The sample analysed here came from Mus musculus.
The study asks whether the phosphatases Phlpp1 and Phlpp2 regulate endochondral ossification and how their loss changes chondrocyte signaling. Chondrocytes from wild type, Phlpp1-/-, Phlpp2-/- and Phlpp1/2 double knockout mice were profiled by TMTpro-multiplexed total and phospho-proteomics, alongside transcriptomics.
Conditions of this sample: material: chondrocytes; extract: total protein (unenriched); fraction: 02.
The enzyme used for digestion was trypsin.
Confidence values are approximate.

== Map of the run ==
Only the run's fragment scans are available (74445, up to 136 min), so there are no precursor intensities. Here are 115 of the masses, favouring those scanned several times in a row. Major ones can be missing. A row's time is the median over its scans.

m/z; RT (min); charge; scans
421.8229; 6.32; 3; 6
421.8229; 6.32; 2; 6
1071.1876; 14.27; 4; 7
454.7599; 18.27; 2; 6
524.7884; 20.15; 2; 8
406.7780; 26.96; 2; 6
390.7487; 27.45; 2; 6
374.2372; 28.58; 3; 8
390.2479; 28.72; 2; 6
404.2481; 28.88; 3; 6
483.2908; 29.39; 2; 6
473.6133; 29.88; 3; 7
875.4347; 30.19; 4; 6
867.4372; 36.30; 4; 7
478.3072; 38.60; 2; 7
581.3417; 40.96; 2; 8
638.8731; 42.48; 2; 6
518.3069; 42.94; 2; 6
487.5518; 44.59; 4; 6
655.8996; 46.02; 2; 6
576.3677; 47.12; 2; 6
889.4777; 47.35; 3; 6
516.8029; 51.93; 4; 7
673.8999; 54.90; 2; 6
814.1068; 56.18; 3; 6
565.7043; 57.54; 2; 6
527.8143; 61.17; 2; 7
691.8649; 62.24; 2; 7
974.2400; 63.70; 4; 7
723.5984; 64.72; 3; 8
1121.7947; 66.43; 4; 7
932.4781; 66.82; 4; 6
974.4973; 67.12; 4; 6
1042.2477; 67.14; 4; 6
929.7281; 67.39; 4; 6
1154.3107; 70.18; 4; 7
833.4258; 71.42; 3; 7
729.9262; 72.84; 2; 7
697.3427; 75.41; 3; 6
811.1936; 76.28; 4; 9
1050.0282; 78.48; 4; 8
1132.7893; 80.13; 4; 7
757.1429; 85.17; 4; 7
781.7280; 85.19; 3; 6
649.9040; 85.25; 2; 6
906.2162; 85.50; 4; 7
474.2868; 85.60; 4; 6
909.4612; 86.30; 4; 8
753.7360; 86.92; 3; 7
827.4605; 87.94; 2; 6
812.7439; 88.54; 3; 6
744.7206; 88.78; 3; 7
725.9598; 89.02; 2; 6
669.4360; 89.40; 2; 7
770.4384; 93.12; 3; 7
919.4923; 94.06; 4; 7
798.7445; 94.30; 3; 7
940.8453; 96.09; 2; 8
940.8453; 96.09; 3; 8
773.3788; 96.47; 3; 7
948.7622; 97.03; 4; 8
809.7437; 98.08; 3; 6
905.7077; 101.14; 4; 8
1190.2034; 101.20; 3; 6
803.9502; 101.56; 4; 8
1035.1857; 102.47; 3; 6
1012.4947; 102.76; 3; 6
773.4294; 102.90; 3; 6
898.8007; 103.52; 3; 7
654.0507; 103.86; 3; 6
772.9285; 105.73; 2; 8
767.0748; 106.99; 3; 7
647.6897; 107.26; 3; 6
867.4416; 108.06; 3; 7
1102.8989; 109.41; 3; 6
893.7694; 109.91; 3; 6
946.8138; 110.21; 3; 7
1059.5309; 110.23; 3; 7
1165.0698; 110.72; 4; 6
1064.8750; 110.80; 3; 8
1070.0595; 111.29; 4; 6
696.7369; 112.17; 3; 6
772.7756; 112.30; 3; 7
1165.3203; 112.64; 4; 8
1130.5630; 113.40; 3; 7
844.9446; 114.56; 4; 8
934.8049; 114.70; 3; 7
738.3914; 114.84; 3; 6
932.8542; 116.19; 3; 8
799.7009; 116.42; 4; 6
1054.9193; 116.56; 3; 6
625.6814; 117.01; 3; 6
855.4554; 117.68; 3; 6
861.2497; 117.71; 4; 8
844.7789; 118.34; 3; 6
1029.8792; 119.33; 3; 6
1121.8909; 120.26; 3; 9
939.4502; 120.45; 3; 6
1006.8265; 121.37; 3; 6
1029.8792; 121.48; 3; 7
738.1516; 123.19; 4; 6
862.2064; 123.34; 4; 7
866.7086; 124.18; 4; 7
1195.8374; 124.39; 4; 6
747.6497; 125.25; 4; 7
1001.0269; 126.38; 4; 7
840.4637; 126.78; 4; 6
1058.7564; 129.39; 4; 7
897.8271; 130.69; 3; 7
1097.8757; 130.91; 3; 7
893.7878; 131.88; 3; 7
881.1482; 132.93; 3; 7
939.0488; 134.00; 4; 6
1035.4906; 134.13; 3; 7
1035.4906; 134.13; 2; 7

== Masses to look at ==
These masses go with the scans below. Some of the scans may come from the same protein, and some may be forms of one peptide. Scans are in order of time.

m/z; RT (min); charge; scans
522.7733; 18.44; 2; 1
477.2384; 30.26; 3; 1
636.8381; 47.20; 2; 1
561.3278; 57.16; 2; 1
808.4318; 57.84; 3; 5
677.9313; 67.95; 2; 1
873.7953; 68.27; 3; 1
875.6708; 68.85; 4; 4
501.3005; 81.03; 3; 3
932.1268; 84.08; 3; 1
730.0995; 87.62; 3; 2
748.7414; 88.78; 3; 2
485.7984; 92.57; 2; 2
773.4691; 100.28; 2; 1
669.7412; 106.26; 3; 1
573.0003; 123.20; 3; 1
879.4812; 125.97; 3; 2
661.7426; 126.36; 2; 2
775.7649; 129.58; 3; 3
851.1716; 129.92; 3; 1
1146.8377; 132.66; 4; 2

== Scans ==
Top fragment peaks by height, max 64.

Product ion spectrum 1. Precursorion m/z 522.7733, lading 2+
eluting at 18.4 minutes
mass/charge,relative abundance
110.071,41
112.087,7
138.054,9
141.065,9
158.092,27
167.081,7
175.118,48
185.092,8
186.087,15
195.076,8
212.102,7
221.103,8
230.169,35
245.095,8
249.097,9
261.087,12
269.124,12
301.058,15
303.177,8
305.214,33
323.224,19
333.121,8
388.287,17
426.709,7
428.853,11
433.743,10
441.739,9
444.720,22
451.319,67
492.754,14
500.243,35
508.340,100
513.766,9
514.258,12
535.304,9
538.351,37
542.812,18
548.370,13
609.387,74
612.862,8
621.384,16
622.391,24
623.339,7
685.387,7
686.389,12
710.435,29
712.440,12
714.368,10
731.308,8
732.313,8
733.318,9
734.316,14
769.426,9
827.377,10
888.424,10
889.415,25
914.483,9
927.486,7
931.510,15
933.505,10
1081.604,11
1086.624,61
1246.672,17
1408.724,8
Suggested sequence: unknown

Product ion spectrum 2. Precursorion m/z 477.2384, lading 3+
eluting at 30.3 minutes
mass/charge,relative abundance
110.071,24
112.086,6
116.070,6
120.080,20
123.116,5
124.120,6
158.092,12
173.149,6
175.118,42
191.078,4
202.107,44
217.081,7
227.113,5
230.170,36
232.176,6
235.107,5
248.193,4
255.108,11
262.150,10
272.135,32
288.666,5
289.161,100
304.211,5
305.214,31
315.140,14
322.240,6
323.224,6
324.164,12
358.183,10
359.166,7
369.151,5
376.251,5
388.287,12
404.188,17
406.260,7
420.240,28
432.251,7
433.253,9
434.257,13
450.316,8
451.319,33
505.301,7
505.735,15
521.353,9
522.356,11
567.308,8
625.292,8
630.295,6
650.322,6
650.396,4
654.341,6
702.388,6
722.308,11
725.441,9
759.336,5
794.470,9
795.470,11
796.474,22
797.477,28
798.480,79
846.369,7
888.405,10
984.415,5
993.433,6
Suggested sequence: [+304.2071]-DFSESRN[+0.9840]NR 0.99
Source protein: Heterogeneous nuclear ribonucleoprotein L (Hnrnpl, Q8R081)
Peaks accounted for: 289.161 y2, 175.118 y1, 272.135 y2-NH3, 305.214 cleaved tag, 420.240 b1, 120.080 immonium F, 404.188 y3, 505.735 y8++, 324.164 y5++, 158.092 y1-NH3, 567.308 b2, 359.166 int SRN[+0.9840], 846.369 y7-NH3, 112.086 immonium R-NH3, 993.433 y8-NH3, 654.341 b3, 630.295 y5-NH3, 759.336 y6-NH3

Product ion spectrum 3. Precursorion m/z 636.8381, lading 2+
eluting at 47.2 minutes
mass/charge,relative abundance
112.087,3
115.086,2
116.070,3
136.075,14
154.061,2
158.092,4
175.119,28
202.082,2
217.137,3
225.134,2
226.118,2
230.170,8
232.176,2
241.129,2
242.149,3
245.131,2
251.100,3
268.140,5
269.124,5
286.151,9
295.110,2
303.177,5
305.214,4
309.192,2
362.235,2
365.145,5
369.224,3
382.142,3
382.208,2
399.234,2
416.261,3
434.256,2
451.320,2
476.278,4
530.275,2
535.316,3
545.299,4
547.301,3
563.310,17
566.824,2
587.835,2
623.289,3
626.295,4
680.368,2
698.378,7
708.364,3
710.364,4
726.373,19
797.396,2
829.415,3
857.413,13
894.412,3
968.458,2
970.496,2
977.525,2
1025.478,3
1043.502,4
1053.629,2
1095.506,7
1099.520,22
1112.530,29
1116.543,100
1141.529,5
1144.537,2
Suggested sequence: [+304.2071]-GNSYMIQR 0.99
Source protein: Integrin alpha-3 (Itga3, Q62470)
Peaks accounted for: 175.119 y1, 726.373 b4, 563.310 b3, 136.075 immonium Y, 857.413 b5, 286.151 y2-NH3, 698.378 a4, 365.145 int NSY, 303.177 y2, 476.278 b2, 710.364 y5, 545.299 b3-H2O, 158.092 y1-NH3, 305.214 cleaved tag, 708.364 b4-H2O, 894.412 y7-NH3, 416.261 y3, 829.415 a5, 547.301 y4, 382.142 int SYM, 112.087 immonium R-NH3, 535.316 a3, 399.234 y3-NH3, 797.396 y6, 362.235 b1, 970.496 b6, 530.275 y4-NH3

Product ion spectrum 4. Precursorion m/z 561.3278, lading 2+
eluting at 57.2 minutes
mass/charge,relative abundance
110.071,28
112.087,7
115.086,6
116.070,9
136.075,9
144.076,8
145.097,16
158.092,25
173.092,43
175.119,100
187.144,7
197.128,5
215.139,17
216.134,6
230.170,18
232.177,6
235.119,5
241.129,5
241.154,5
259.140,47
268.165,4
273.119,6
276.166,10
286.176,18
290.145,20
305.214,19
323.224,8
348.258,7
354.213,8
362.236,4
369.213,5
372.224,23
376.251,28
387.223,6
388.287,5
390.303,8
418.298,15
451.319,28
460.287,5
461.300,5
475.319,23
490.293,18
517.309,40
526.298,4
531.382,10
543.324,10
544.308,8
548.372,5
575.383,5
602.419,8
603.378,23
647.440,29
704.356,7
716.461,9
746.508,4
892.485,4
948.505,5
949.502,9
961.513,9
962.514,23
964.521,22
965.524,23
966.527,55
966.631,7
Suggested sequence: [+304.2071]-ILATEDR 0.95
Source protein: Ras-related protein Rab-9A (Rab9a, Q9R0M6)
Peaks accounted for: 175.119 y1, 158.092 y1-NH3, 290.145 y2, 305.214 cleaved tag, 286.176 int LAT, 418.298 b1, 531.382 b2, 602.419 b3, 390.303 a1, 112.087 immonium R-NH3, 704.356 y6, 273.119 y2-NH3, 268.165 int LAT-H2O

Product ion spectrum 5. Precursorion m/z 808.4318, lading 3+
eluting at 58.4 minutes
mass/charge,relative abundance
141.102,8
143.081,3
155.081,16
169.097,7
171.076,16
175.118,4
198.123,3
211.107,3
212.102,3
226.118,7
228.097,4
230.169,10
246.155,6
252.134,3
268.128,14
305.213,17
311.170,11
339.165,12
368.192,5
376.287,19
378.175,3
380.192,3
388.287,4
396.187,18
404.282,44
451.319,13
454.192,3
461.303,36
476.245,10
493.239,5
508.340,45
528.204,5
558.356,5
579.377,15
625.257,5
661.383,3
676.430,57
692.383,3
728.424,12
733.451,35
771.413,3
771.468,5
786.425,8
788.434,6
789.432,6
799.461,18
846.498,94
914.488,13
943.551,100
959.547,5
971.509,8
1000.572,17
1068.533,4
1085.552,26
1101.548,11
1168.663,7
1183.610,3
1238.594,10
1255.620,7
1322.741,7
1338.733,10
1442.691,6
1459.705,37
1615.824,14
Suggested sequence: unknown

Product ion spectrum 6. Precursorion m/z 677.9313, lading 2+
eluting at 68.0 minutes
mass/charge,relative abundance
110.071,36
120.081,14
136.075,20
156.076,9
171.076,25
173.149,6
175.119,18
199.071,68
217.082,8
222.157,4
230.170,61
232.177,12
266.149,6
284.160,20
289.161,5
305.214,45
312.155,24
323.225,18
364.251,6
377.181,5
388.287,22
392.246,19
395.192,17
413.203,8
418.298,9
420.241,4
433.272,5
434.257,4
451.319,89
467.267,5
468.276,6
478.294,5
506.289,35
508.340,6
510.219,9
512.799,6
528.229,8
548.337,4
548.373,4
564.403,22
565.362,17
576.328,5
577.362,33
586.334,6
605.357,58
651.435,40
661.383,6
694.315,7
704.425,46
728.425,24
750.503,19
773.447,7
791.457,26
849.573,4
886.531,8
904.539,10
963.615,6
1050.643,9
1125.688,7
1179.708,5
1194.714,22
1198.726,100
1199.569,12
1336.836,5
Suggested sequence: [+304.2071]-SNVVSLK[+304.2071] 0.99
Source protein: Nucleolar complex protein 3 homolog (Noc3l, Q8VI84)
Peaks accounted for: 451.319 y1, 605.357 b3, 704.425 b4, 305.214 cleaved tag, 651.435 y3, 506.289 b2, 577.362 a3, 791.457 b5, 564.403 y2, 750.503 y4, 392.246 b1, 904.539 b6, 886.531 b6-H2O, 773.447 b5-H2O, 963.615 y6, 364.251 a1, 478.294 a2, 849.573 y5

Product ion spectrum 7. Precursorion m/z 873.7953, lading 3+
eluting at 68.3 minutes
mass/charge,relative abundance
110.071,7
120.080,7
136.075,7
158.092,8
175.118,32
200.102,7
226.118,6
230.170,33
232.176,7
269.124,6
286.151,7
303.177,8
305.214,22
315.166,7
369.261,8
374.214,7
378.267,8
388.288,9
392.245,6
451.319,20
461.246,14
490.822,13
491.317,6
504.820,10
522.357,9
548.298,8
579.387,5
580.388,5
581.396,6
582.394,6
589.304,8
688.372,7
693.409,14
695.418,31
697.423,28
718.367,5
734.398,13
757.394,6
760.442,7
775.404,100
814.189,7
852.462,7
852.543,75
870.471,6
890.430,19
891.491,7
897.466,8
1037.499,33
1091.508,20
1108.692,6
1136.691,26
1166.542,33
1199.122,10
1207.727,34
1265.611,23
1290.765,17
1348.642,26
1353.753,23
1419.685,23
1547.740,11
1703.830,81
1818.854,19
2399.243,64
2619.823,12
Suggested sequence: [+304.2071]-K[+304.2071]N[+0.9840]GVQAM[+15.9949]VEFDSVQSAQR 0.99
Source protein: Heterogeneous nuclear ribonucleoprotein L (Hnrnpl, Q8R081)
Peaks accounted for: 775.404 y7, 1703.830 y16-CH4SO, 852.543 b2, 1207.727 b6, 1037.499 y9, 1166.542 y10, 175.118 y1, 1348.642 y12-CH4SO, 1136.691 b5, 1265.611 y11, 1419.685 y13-CH4SO, 305.214 cleaved tag, 1818.854 y17-CH4SO, 890.430 y8, 1290.765 b7-CH4SO, 461.246 y4, 1547.740 y14-CH4SO, 504.820 b4++, 158.092 y1-NH3, 369.261 b1++, 303.177 y2, 589.304 y5, 286.151 y2-NH3, 120.080 immonium F, 852.462 p-CH4SO+++, 374.214 y3, 315.166 int SVQ, 688.372 y6, 200.102 int QA, 1108.692 a5, 757.394 y7-H2O

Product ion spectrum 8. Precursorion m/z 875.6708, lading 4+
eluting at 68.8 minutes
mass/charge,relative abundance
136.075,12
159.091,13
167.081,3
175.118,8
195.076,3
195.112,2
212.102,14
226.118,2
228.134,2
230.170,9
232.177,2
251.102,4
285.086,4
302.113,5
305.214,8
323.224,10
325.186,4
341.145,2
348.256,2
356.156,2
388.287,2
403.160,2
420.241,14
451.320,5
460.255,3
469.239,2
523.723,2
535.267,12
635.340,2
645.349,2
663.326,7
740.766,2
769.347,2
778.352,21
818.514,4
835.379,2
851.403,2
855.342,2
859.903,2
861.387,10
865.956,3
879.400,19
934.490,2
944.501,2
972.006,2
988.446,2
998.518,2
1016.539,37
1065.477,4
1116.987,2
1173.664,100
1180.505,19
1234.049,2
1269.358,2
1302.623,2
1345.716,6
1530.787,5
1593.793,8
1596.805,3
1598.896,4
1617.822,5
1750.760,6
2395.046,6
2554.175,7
Suggested sequence: [+304.2071]-N[+0.9840]DQDTWDYTNPNLSGQGDPGSNPNK[+304.2071]R 0.99
Source protein: Heterogeneous nuclear ribonucleoprotein L (Hnrnpl, Q8R081)
Peaks accounted for: 1173.664 y8, 778.352 b4, 879.400 b5, 1180.505 b7, 420.241 b1, 212.102 int NP, 159.091 immonium W, 136.075 immonium Y, 535.267 b2, 861.387 b5-H2O, 175.118 y1, 305.214 cleaved tag, 663.326 b3, 1345.716 y10, 1617.822 y13, 302.113 int WD, 1530.787 y12, 1065.477 b6, 325.186 int PNL, 818.514 y4, 865.956 y14++, 851.403 a5, 228.134 int NL, 403.160 int DTW, 356.156 int PGSN, 469.239 int PNLSG, 1302.623 y21-NH3++

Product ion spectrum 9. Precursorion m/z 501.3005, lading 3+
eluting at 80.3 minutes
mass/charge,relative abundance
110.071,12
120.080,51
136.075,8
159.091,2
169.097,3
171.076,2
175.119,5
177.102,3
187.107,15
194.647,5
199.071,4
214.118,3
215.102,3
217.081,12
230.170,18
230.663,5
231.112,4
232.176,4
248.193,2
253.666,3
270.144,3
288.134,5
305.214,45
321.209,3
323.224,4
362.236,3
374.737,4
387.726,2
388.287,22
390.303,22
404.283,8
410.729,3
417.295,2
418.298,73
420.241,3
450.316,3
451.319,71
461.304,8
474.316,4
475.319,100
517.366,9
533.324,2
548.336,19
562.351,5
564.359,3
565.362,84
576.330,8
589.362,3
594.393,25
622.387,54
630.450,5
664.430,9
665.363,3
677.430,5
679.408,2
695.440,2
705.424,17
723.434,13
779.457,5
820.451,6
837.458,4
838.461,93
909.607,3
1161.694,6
Suggested sequence: [+304.2071]-LGFTDVNK[+304.2071] 0.99
Source protein: Transmembrane 9 superfamily member 4 (Tm9sf4, Q8BH24)
Peaks accounted for: 475.319 b2, 838.461 b5, 565.362 y2, 418.298 b1, 451.319 y1, 622.387 b3, 120.080 immonium F, 305.214 cleaved tag, 594.393 a3, 390.303 a1, 548.336 y2-NH3, 705.424 b4-H2O, 187.107 int DV-CO, 723.434 b4, 217.081 int TD, 664.430 y3, 820.451 b5-H2O, 779.457 y4, 199.071 int TD-H2O, 215.102 int DV, 214.118 int VN, 695.440 a4

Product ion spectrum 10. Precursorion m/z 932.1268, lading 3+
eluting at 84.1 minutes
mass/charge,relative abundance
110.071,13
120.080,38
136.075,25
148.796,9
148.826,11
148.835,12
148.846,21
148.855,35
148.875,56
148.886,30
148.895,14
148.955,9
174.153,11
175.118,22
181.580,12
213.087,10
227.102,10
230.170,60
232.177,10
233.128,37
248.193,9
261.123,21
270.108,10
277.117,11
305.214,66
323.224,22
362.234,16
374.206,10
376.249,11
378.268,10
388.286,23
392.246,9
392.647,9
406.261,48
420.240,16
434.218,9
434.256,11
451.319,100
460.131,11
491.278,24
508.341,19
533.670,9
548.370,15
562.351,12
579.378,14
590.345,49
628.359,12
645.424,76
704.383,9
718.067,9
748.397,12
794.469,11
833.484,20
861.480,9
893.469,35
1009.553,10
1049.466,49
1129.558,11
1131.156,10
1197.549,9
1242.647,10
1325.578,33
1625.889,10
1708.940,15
Suggested sequence: [+304.2071]-DAVNDDDFEPYLSSQTNQK[+304.2071] 0.99
Source protein: Isoform 3 of YTH domain-containing family protein 3 (Ythdf3, Q8BYK6-3)
Peaks accounted for: 451.319 y1, 305.214 cleaved tag, 1049.466 b7, 590.345 b3, 120.080 immonium F, 1325.578 b9, 136.075 immonium Y, 491.278 b2, 420.240 b1, 579.378 y2, 562.351 a3, 460.131 int NDDD, 794.469 y4, 1009.553 y6, 374.206 int PYL, 704.383 b4, 392.246 a1

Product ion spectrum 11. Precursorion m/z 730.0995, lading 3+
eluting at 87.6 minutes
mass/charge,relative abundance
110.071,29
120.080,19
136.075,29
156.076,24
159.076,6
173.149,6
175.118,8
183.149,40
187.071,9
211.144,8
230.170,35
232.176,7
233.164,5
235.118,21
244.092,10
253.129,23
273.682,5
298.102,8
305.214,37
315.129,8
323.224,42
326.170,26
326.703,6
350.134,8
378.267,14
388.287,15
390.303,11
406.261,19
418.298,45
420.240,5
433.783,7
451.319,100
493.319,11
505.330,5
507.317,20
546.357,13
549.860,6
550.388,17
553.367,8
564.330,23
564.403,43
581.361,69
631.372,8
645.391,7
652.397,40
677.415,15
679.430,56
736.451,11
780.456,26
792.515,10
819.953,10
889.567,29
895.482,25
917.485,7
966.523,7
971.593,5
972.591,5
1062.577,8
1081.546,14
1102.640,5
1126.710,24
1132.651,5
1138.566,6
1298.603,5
Suggested sequence: [+304.2071]-K[+304.2071]EFIYYADVK[+304.2071] 0.99
Source protein: Ras-related protein Rab-9A (Rab9a, Q9R0M6) (or a close relative)
Peaks accounted for: 451.319 y1, 305.214 cleaved tag, 136.075 immonium Y, 1126.710 b4, 507.317 b3++, 120.080 immonium F, 550.388 y2, 736.451 y4, 819.953 b8++, 1062.577 y6, 350.134 int YAD, 645.391 b5++, 433.783 b2++
Looks chimeric with: [+304.2071]-LYAQDADGC[+57.0215]PIDIK[+304.2071] (3+, m/z 729.73): 564.403 y2, 581.361 b2, 652.397 b3, 679.430 y3, 780.456 b4, 792.515 y4, 889.567 y5, 895.482 b5, 966.523 b6, 1081.546 b7, 1138.566 b8, 1298.603 b9

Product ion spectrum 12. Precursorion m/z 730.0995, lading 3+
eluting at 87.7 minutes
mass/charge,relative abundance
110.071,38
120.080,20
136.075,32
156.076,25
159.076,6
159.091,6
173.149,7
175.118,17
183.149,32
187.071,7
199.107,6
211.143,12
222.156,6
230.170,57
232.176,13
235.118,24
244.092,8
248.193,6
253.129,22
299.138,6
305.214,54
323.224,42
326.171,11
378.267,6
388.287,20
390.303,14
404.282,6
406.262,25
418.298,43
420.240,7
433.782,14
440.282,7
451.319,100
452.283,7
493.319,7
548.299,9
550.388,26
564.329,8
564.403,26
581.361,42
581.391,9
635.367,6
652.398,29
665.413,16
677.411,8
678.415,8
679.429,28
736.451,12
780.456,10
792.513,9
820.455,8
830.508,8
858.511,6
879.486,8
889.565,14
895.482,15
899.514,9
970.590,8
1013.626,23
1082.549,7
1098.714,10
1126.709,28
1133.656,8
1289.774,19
Same precursor as scan 11 and at about the same time. Shared peaks include scan 11's b2++, b4, y1, y2 and y4.
Suggested sequence: [+304.2071]-K[+304.2071]EFIYYADVK[+304.2071] 0.99
Source protein: Ras-related protein Rab-9A (Rab9a, Q9R0M6) (or a close relative)
Peaks accounted for: 451.319 y1, 305.214 cleaved tag, 136.075 immonium Y, 1126.709 b4, 550.388 y2, 1013.626 b3, 120.080 immonium F, 1289.774 b5, 665.413 y3, 433.782 b2++, 736.451 y4, 1098.714 a4, 899.514 y5
Looks chimeric with: [+304.2071]-LYAQDADGC[+57.0215]PIDIK[+304.2071] (3+, m/z 729.73): 564.403 y2, 581.361 b2, 652.398 b3, 679.429 y3, 780.456 b4, 792.513 y4, 889.565 y5, 895.482 b5

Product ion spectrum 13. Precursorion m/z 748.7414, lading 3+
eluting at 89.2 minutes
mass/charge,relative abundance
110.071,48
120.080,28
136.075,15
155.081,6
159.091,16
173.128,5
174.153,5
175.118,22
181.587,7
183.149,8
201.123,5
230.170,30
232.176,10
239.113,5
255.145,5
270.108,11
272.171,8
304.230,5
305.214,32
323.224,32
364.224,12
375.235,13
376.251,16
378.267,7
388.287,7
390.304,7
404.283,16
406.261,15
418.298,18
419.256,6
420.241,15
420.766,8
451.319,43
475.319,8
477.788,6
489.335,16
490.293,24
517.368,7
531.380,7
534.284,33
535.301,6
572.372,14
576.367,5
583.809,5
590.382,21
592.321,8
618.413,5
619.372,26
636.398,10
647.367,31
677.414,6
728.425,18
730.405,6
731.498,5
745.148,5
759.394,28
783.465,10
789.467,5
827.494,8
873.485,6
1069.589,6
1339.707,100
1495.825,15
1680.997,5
Suggested sequence: [+304.2071]-AITHLNN[+0.9840]NFMFGQK[+304.2071] 0.90 or [+304.2071]-AITHLN[+0.9840]NNFMFGQK[+304.2071] 0.05
Positional isomers that this scan does not fully resolve.
Source protein: Heterogeneous nuclear ribonucleoprotein L (Hnrnpl, Q8R081)
Peaks accounted for (top candidate): 110.071 immonium H, 451.319 y1, 305.214 cleaved tag, 759.394 y10++, 120.080 immonium F, 619.372 y3-NH3, 590.382 b3, 489.335 b2, 376.251 b1, 572.372 b3-H2O, 364.224 b4++, 783.465 y4, 636.398 y3, 592.321 b8++, 420.766 b5++, 535.301 b7++, 1069.589 b7, 477.788 b6++, 583.809 b8-NH3++

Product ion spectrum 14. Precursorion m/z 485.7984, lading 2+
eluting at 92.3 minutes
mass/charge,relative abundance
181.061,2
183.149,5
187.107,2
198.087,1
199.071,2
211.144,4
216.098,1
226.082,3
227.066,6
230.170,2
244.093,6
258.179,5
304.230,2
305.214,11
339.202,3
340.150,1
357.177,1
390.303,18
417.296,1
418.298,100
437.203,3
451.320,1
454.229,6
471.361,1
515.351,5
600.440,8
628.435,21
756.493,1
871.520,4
Suggested sequence: unassigned

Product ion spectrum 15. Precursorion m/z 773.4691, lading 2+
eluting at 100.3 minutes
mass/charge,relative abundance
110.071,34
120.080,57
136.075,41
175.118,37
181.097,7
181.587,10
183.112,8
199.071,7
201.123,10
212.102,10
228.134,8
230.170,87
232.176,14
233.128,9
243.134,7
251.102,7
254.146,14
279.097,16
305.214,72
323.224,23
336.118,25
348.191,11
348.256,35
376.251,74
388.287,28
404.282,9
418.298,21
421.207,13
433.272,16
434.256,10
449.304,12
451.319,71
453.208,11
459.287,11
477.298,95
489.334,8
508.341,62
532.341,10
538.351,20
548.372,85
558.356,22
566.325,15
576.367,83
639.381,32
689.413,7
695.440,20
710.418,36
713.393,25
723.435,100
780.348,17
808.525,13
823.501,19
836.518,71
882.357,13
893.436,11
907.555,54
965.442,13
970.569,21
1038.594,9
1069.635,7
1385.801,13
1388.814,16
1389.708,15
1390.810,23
Suggested sequence: [+304.2071]-ATVFLAMGK[+304.2071] 0.99
Source protein: DnaJ homolog subfamily C member 3 (Dnajc3, Q91YW3)
Peaks accounted for: 723.435 b4, 477.298 b2, 548.372 a3, 576.367 b3, 376.251 b1, 305.214 cleaved tag, 836.518 b5, 451.319 y1, 508.341 y2, 120.080 immonium F, 907.555 b6, 710.418 y4, 348.256 a1, 639.381 y3, 558.356 b3-H2O, 970.569 y6, 695.440 a4, 823.501 y5, 808.525 a5, 449.304 a2, 348.191 int TVF, 459.287 b2-H2O, 201.123 int TV, 1038.594 b7, 183.112 int TV-H2O, 1069.635 y7

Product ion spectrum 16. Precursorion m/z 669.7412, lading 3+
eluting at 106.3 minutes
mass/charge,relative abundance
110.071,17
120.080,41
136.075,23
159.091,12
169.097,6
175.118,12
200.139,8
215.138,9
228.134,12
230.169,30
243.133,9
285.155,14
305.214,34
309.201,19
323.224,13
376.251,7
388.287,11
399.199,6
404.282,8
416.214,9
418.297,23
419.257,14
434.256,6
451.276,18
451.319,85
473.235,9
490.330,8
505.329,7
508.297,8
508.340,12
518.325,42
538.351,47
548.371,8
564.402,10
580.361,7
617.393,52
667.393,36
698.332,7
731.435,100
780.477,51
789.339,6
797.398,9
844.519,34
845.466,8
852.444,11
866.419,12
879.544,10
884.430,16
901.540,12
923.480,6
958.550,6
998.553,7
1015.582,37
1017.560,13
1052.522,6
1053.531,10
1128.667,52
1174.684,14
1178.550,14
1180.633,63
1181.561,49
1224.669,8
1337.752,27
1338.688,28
Suggested sequence: [+304.2071]-NVVNLGNLVIESK[+304.2071] 0.99
Source protein: E3 ubiquitin-protein ligase TRIM33 (Trim33, Q99PP7)
Peaks accounted for: 731.435 b4, 451.319 y1, 617.393 b3, 1128.667 b8, 780.477 y4, 538.351 y2, 518.325 b2, 1015.582 b7, 667.393 y3, 305.214 cleaved tag, 844.519 b5, 285.155 int NLG, 419.257 b1, 901.540 b6, 228.134 int NL, 879.544 y5, 243.133 int IE, 215.138 int IE-CO, 200.139 int NL-CO, 490.330 a2, 998.553 b7-NH3, 399.199 int NLGN

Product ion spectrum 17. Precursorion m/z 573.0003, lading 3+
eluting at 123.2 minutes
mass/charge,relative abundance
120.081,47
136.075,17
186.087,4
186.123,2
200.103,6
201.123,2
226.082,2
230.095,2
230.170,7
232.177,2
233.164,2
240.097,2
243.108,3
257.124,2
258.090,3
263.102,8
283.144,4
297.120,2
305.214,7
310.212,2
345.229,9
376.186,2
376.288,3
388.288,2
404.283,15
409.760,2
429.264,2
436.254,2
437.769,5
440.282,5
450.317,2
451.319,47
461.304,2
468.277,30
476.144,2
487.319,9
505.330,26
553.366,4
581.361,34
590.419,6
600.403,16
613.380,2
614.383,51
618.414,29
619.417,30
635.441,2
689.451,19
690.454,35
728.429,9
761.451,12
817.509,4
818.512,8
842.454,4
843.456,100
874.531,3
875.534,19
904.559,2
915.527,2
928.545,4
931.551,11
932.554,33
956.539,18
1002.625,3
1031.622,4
Suggested sequence: [+304.2071]-YIFDLFYK[+304.2071] 0.99
Source protein: Protein BUD31 homolog (Bud31, Q6PGH1)
Peaks accounted for: 843.456 b4, 614.383 y2, 451.319 y1, 120.081 immonium F, 581.361 b2, 468.277 b1, 956.539 b5, 136.075 immonium Y, 761.451 y3, 728.429 b3, 263.102 int FD, 305.214 cleaved tag, 440.282 a1, 437.769 y4++, 553.366 a2, 928.545 a5, 874.531 y4, 376.186 int IFD

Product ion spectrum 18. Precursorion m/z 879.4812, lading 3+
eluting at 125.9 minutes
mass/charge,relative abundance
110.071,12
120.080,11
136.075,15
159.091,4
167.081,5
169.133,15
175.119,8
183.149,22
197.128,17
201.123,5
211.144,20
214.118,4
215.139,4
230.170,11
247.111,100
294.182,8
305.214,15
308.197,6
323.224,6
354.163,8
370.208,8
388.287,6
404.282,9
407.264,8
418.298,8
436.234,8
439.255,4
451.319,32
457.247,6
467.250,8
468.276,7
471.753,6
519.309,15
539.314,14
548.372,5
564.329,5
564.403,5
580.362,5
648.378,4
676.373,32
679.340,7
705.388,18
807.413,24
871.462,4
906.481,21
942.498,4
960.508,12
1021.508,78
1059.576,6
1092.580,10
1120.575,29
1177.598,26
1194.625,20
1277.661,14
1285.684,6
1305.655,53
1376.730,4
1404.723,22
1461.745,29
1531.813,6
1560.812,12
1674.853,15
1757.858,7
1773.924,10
Suggested sequence: [+304.2071]-YAHMVDVGQVGVNVPIPVPLPM 0.99
Source protein: Methylmalonate-semialdehyde/malonate-semialdehyde dehydrogenase [acylating], mitochondrial (Aldh6a1, Q9EQ20)
Peaks accounted for: 247.111 y2, 1021.508 b6, 1305.655 b9, 676.373 b3, 1461.745 b11, 1120.575 b7, 1177.598 b8, 807.413 b4, 183.149 int PI-CO, 1404.723 b10, 906.481 b5, 211.144 int PI, 197.128 int VP, 136.075 immonium Y, 1674.853 b13, 305.214 cleaved tag, 169.133 int VP-CO, 539.314 b2, 1277.661 a9, 110.071 immonium H, 1560.812 b12, 1092.580 a7, 1773.924 b14, 407.264 int VPIP, 294.182 int PVP, 370.208 int VGVN, 468.276 b1, 308.197 int PIP, 457.247 y4, 1376.730 a10, 214.118 int VN, 648.378 a3

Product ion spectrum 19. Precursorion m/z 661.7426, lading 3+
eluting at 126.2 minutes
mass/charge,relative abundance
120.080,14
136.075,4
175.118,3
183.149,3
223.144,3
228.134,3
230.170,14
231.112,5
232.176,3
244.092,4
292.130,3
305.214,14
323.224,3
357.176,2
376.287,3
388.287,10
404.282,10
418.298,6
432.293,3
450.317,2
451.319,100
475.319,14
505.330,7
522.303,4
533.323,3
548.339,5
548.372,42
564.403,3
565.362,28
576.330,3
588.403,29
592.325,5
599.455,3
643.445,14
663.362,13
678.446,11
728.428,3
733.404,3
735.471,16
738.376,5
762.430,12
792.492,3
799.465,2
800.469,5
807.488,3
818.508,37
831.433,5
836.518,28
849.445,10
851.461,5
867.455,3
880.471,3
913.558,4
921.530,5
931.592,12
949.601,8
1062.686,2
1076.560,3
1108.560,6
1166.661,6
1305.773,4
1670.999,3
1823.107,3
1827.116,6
Suggested sequence: [+304.2071]-VAIFTLINEINK[+304.2071] 0.99
Source protein: E3 ubiquitin-protein ligase TRIM33 (Trim33, Q99PP7)
Peaks accounted for: 451.319 y1, 818.508 b5-H2O, 588.403 b3, 836.518 b5, 565.362 y2, 735.471 b4, 120.080 immonium F, 305.214 cleaved tag, 475.319 b2, 931.592 b6-H2O, 678.446 y3, 404.282 b1, 949.601 b6, 921.530 y5, 548.339 y2-NH3, 244.092 int NE, 1305.773 b9, 228.134 int IN, 376.287 a1, 807.488 y4, 1062.686 b7, 357.176 int INE

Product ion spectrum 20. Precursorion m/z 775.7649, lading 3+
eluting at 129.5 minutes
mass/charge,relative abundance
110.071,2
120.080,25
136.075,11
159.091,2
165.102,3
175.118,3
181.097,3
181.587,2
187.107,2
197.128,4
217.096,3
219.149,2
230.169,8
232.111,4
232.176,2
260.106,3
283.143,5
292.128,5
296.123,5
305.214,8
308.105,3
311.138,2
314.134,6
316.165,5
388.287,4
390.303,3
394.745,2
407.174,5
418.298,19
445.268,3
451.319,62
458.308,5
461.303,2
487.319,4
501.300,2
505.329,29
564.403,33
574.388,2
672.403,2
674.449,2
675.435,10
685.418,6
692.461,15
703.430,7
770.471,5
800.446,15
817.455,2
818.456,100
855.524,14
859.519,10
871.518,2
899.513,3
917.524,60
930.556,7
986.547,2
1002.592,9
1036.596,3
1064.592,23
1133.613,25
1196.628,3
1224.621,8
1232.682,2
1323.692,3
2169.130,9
Suggested sequence: [+304.2071]-LSPTDVFC[+57.0215]VFYQLK[+304.2071] 0.99
Source protein: Proteasome assembly chaperone 1 (Psmg1, Q9JK23)
Peaks accounted for: 818.456 b5, 451.319 y1, 917.524 b6, 564.403 y2, 505.329 b2, 120.080 immonium F, 1064.592 b7, 418.298 b1, 800.446 b5-H2O, 692.461 y3, 855.524 y4, 136.075 immonium Y, 675.435 y3-NH3, 1002.592 y5, 1224.621 b8, 305.214 cleaved tag, 703.430 b4, 685.418 b4-H2O, 314.134 int PTD, 283.143 int FY-CO, 296.123 int PTD-H2O, 407.174 int VFC[+57.0215], 292.128 int YQ, 232.111 int C[+57.0215]V-CO, 487.319 b2-H2O, 308.105 int FC[+57.0215], 260.106 int C[+57.0215]V, 1036.596 a7, 1323.692 b9, 899.513 b6-H2O, 1196.628 a8, 390.303 a1, 311.138 int FY, 574.388 a3, 674.449 y3-H2O

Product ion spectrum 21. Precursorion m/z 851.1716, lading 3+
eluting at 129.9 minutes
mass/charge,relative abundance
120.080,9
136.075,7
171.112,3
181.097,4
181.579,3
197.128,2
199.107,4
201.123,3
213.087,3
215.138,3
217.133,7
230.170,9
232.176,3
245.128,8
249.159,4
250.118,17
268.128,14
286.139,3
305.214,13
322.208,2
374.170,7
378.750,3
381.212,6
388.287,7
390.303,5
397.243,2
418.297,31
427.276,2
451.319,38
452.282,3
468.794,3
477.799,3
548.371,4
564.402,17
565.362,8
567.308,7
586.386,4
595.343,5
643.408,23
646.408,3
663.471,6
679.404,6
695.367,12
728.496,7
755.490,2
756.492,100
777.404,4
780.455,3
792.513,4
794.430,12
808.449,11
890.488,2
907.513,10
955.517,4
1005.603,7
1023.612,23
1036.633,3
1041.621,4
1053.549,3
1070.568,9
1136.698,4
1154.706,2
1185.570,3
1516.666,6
Suggested sequence: [+304.2071]-LPAGLPTSLLTLYLDNNK[+304.2071] 0.99
Source protein: Lumican (Lum, P51885)
Peaks accounted for: 756.492 b5, 451.319 y1, 418.297 b1, 643.408 b4, 1023.612 b8-H2O, 268.128 int PTS-H2O, 305.214 cleaved tag, 794.430 y4, 907.513 y5, 1070.568 y6, 565.362 y2, 728.496 a5, 136.075 immonium Y, 679.404 y3, 390.303 a1, 181.097 int PT-H2O, 586.386 b3, 1041.621 b8, 1136.698 b9-H2O, 199.107 int PT, 777.404 y4-NH3, 201.123 int SL, 215.138 int LT, 171.112 int GL, 1053.549 y6-NH3, 286.139 int PTS, 1154.706 b9, 197.128 int LT-H2O, 890.488 y5-NH3

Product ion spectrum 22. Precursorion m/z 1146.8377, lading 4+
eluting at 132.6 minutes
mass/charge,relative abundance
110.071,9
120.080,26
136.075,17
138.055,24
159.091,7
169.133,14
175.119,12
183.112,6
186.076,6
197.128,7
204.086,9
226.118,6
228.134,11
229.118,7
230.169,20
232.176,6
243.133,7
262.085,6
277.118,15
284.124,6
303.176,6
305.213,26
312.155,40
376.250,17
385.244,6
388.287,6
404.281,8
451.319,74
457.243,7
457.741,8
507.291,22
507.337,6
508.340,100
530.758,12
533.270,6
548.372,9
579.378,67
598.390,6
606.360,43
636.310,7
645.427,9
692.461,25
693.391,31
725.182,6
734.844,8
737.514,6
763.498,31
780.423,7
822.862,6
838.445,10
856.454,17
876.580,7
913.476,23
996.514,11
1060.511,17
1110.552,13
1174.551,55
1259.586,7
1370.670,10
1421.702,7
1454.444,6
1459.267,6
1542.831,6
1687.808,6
Suggested sequence: [+304.2071]-AMVSYGM[+15.9949]NPVDLFEANDLFESGNMTQVQVSLLALAGK[+304.2071] 0.90
Source protein: Calponin-2 (Cnn2, Q08093)
Peaks accounted for: 508.340 y2, 451.319 y1, 579.378 y3, 1174.551 b8, 606.360 b3, 312.155 int PVD, 693.391 b4, 763.498 y5, 305.213 cleaved tag, 120.080 immonium F, 692.461 y4, 913.476 b6, 507.291 b2, 1060.511 b7, 856.454 b5, 376.250 b1, 136.075 immonium Y, 277.118 int FE, 169.133 int PV-CO, 1110.552 b8-CH4SO, 996.514 b7-CH4SO, 228.134 int QV, 838.445 b5-H2O, 1370.670 b10, 1421.702 b11-CH4SO, 457.243 int TQVQ, 876.580 y6, 229.118 int DL, 197.128 int PV, 385.244 int SLLA, 262.085 int M[+15.9949]N

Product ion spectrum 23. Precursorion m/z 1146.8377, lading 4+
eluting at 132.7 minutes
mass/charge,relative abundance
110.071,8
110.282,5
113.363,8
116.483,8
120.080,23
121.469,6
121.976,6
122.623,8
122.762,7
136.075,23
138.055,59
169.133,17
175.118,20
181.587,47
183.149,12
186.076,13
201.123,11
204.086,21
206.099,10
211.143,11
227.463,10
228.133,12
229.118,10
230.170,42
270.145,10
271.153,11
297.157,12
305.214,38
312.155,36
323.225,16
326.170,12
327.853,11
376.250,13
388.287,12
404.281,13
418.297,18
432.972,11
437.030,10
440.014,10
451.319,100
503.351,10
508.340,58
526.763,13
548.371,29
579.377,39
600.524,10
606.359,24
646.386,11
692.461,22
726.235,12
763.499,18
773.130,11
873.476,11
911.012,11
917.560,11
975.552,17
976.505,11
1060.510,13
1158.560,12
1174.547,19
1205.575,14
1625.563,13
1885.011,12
Same precursor as scan 22 and at about the same time. Shared peaks include scan 22's b3, b7, b8, y1, y2, y3, y4 and y5.
Suggested sequence: [+304.2071]-AMVSYGM[+15.9949]NPVDLFEANDLFESGNMTQVQVSLLALAGK[+304.2071] 0.85
Source protein: Calponin-2 (Cnn2, Q08093)
Peaks accounted for: 451.319 y1, 508.340 y2, 579.377 y3, 305.214 cleaved tag, 312.155 int PVD, 606.359 b3, 120.080 immonium F, 136.075 immonium Y, 692.461 y4, 1174.547 b8, 763.499 y5, 1060.510 b7, 376.250 b1

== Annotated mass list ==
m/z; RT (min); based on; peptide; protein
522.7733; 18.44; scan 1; unknown; -
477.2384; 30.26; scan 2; [+304.2071]-DFSESRN[+0.9840]NR; Hnrnpl
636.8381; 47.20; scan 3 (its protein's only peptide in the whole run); [+304.2071]-GNSYMIQR; Itga3 (rests on one peptide)
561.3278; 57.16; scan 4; [+304.2071]-ILATEDR; Rab9a
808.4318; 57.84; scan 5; unknown; -
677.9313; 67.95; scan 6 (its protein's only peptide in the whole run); [+304.2071]-SNVVSLK[+304.2071]; Noc3l (rests on one peptide)
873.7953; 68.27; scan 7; [+304.2071]-K[+304.2071]N[+0.9840]GVQAM[+15.9949]VEFDSVQSAQR; Hnrnpl
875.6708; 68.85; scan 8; [+304.2071]-N[+0.9840]DQDTWDYTNPNLSGQGDPGSNPNK[+304.2071]R; Hnrnpl
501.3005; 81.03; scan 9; [+304.2071]-LGFTDVNK[+304.2071]; Tm9sf4
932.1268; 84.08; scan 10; [+304.2071]-DAVNDDDFEPYLSSQTNQK[+304.2071]; Ythdf3
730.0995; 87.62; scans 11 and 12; [+304.2071]-K[+304.2071]EFIYYADVK[+304.2071]; Rab9a (or a close relative)
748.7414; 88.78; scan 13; [+304.2071]-AITHLNN[+0.9840]NFMFGQK[+304.2071] (site uncertain); Hnrnpl
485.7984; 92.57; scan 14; unknown; -
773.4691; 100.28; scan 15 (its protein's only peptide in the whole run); [+304.2071]-ATVFLAMGK[+304.2071]; Dnajc3 (rests on one peptide)
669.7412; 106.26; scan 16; [+304.2071]-NVVNLGNLVIESK[+304.2071]; Trim33
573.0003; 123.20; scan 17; [+304.2071]-YIFDLFYK[+304.2071]; Bud31
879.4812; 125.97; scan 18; [+304.2071]-YAHMVDVGQVGVNVPIPVPLPM; Aldh6a1
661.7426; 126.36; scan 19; [+304.2071]-VAIFTLINEINK[+304.2071]; Trim33
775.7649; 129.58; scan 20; [+304.2071]-LSPTDVFC[+57.0215]VFYQLK[+304.2071]; Psmg1
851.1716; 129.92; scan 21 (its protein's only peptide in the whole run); [+304.2071]-LPAGLPTSLLTLYLDNNK[+304.2071]; Lum (rests on one peptide)
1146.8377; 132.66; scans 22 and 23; [+304.2071]-AMVSYGM[+15.9949]NPVDLFEANDLFESGNMTQVQVSLLALAGK[+304.2071]; Cnn2

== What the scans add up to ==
- Scans 2, 7, 8 and 13: 4 peptides of Heterogeneous nuclear ribonucleoprotein L (Hnrnpl, Q8R081). These scans cover residues 226-243, 275-300, 432-445 and 473-481 of its 586 residues.
- Scans 4, 11 and 12: 2 peptides of Ras-related protein Rab-9A (Rab9a, Q9R0M6). These scans cover residues 103-112 and 172-178 of its 201 residues. 1 of the peptides could also come from a close relative.
- Scans 16 and 19: 2 peptides of E3 ubiquitin-protein ligase TRIM33 (Trim33, Q99PP7). These scans cover residues 380-391 and 485-497 of its 1142 residues.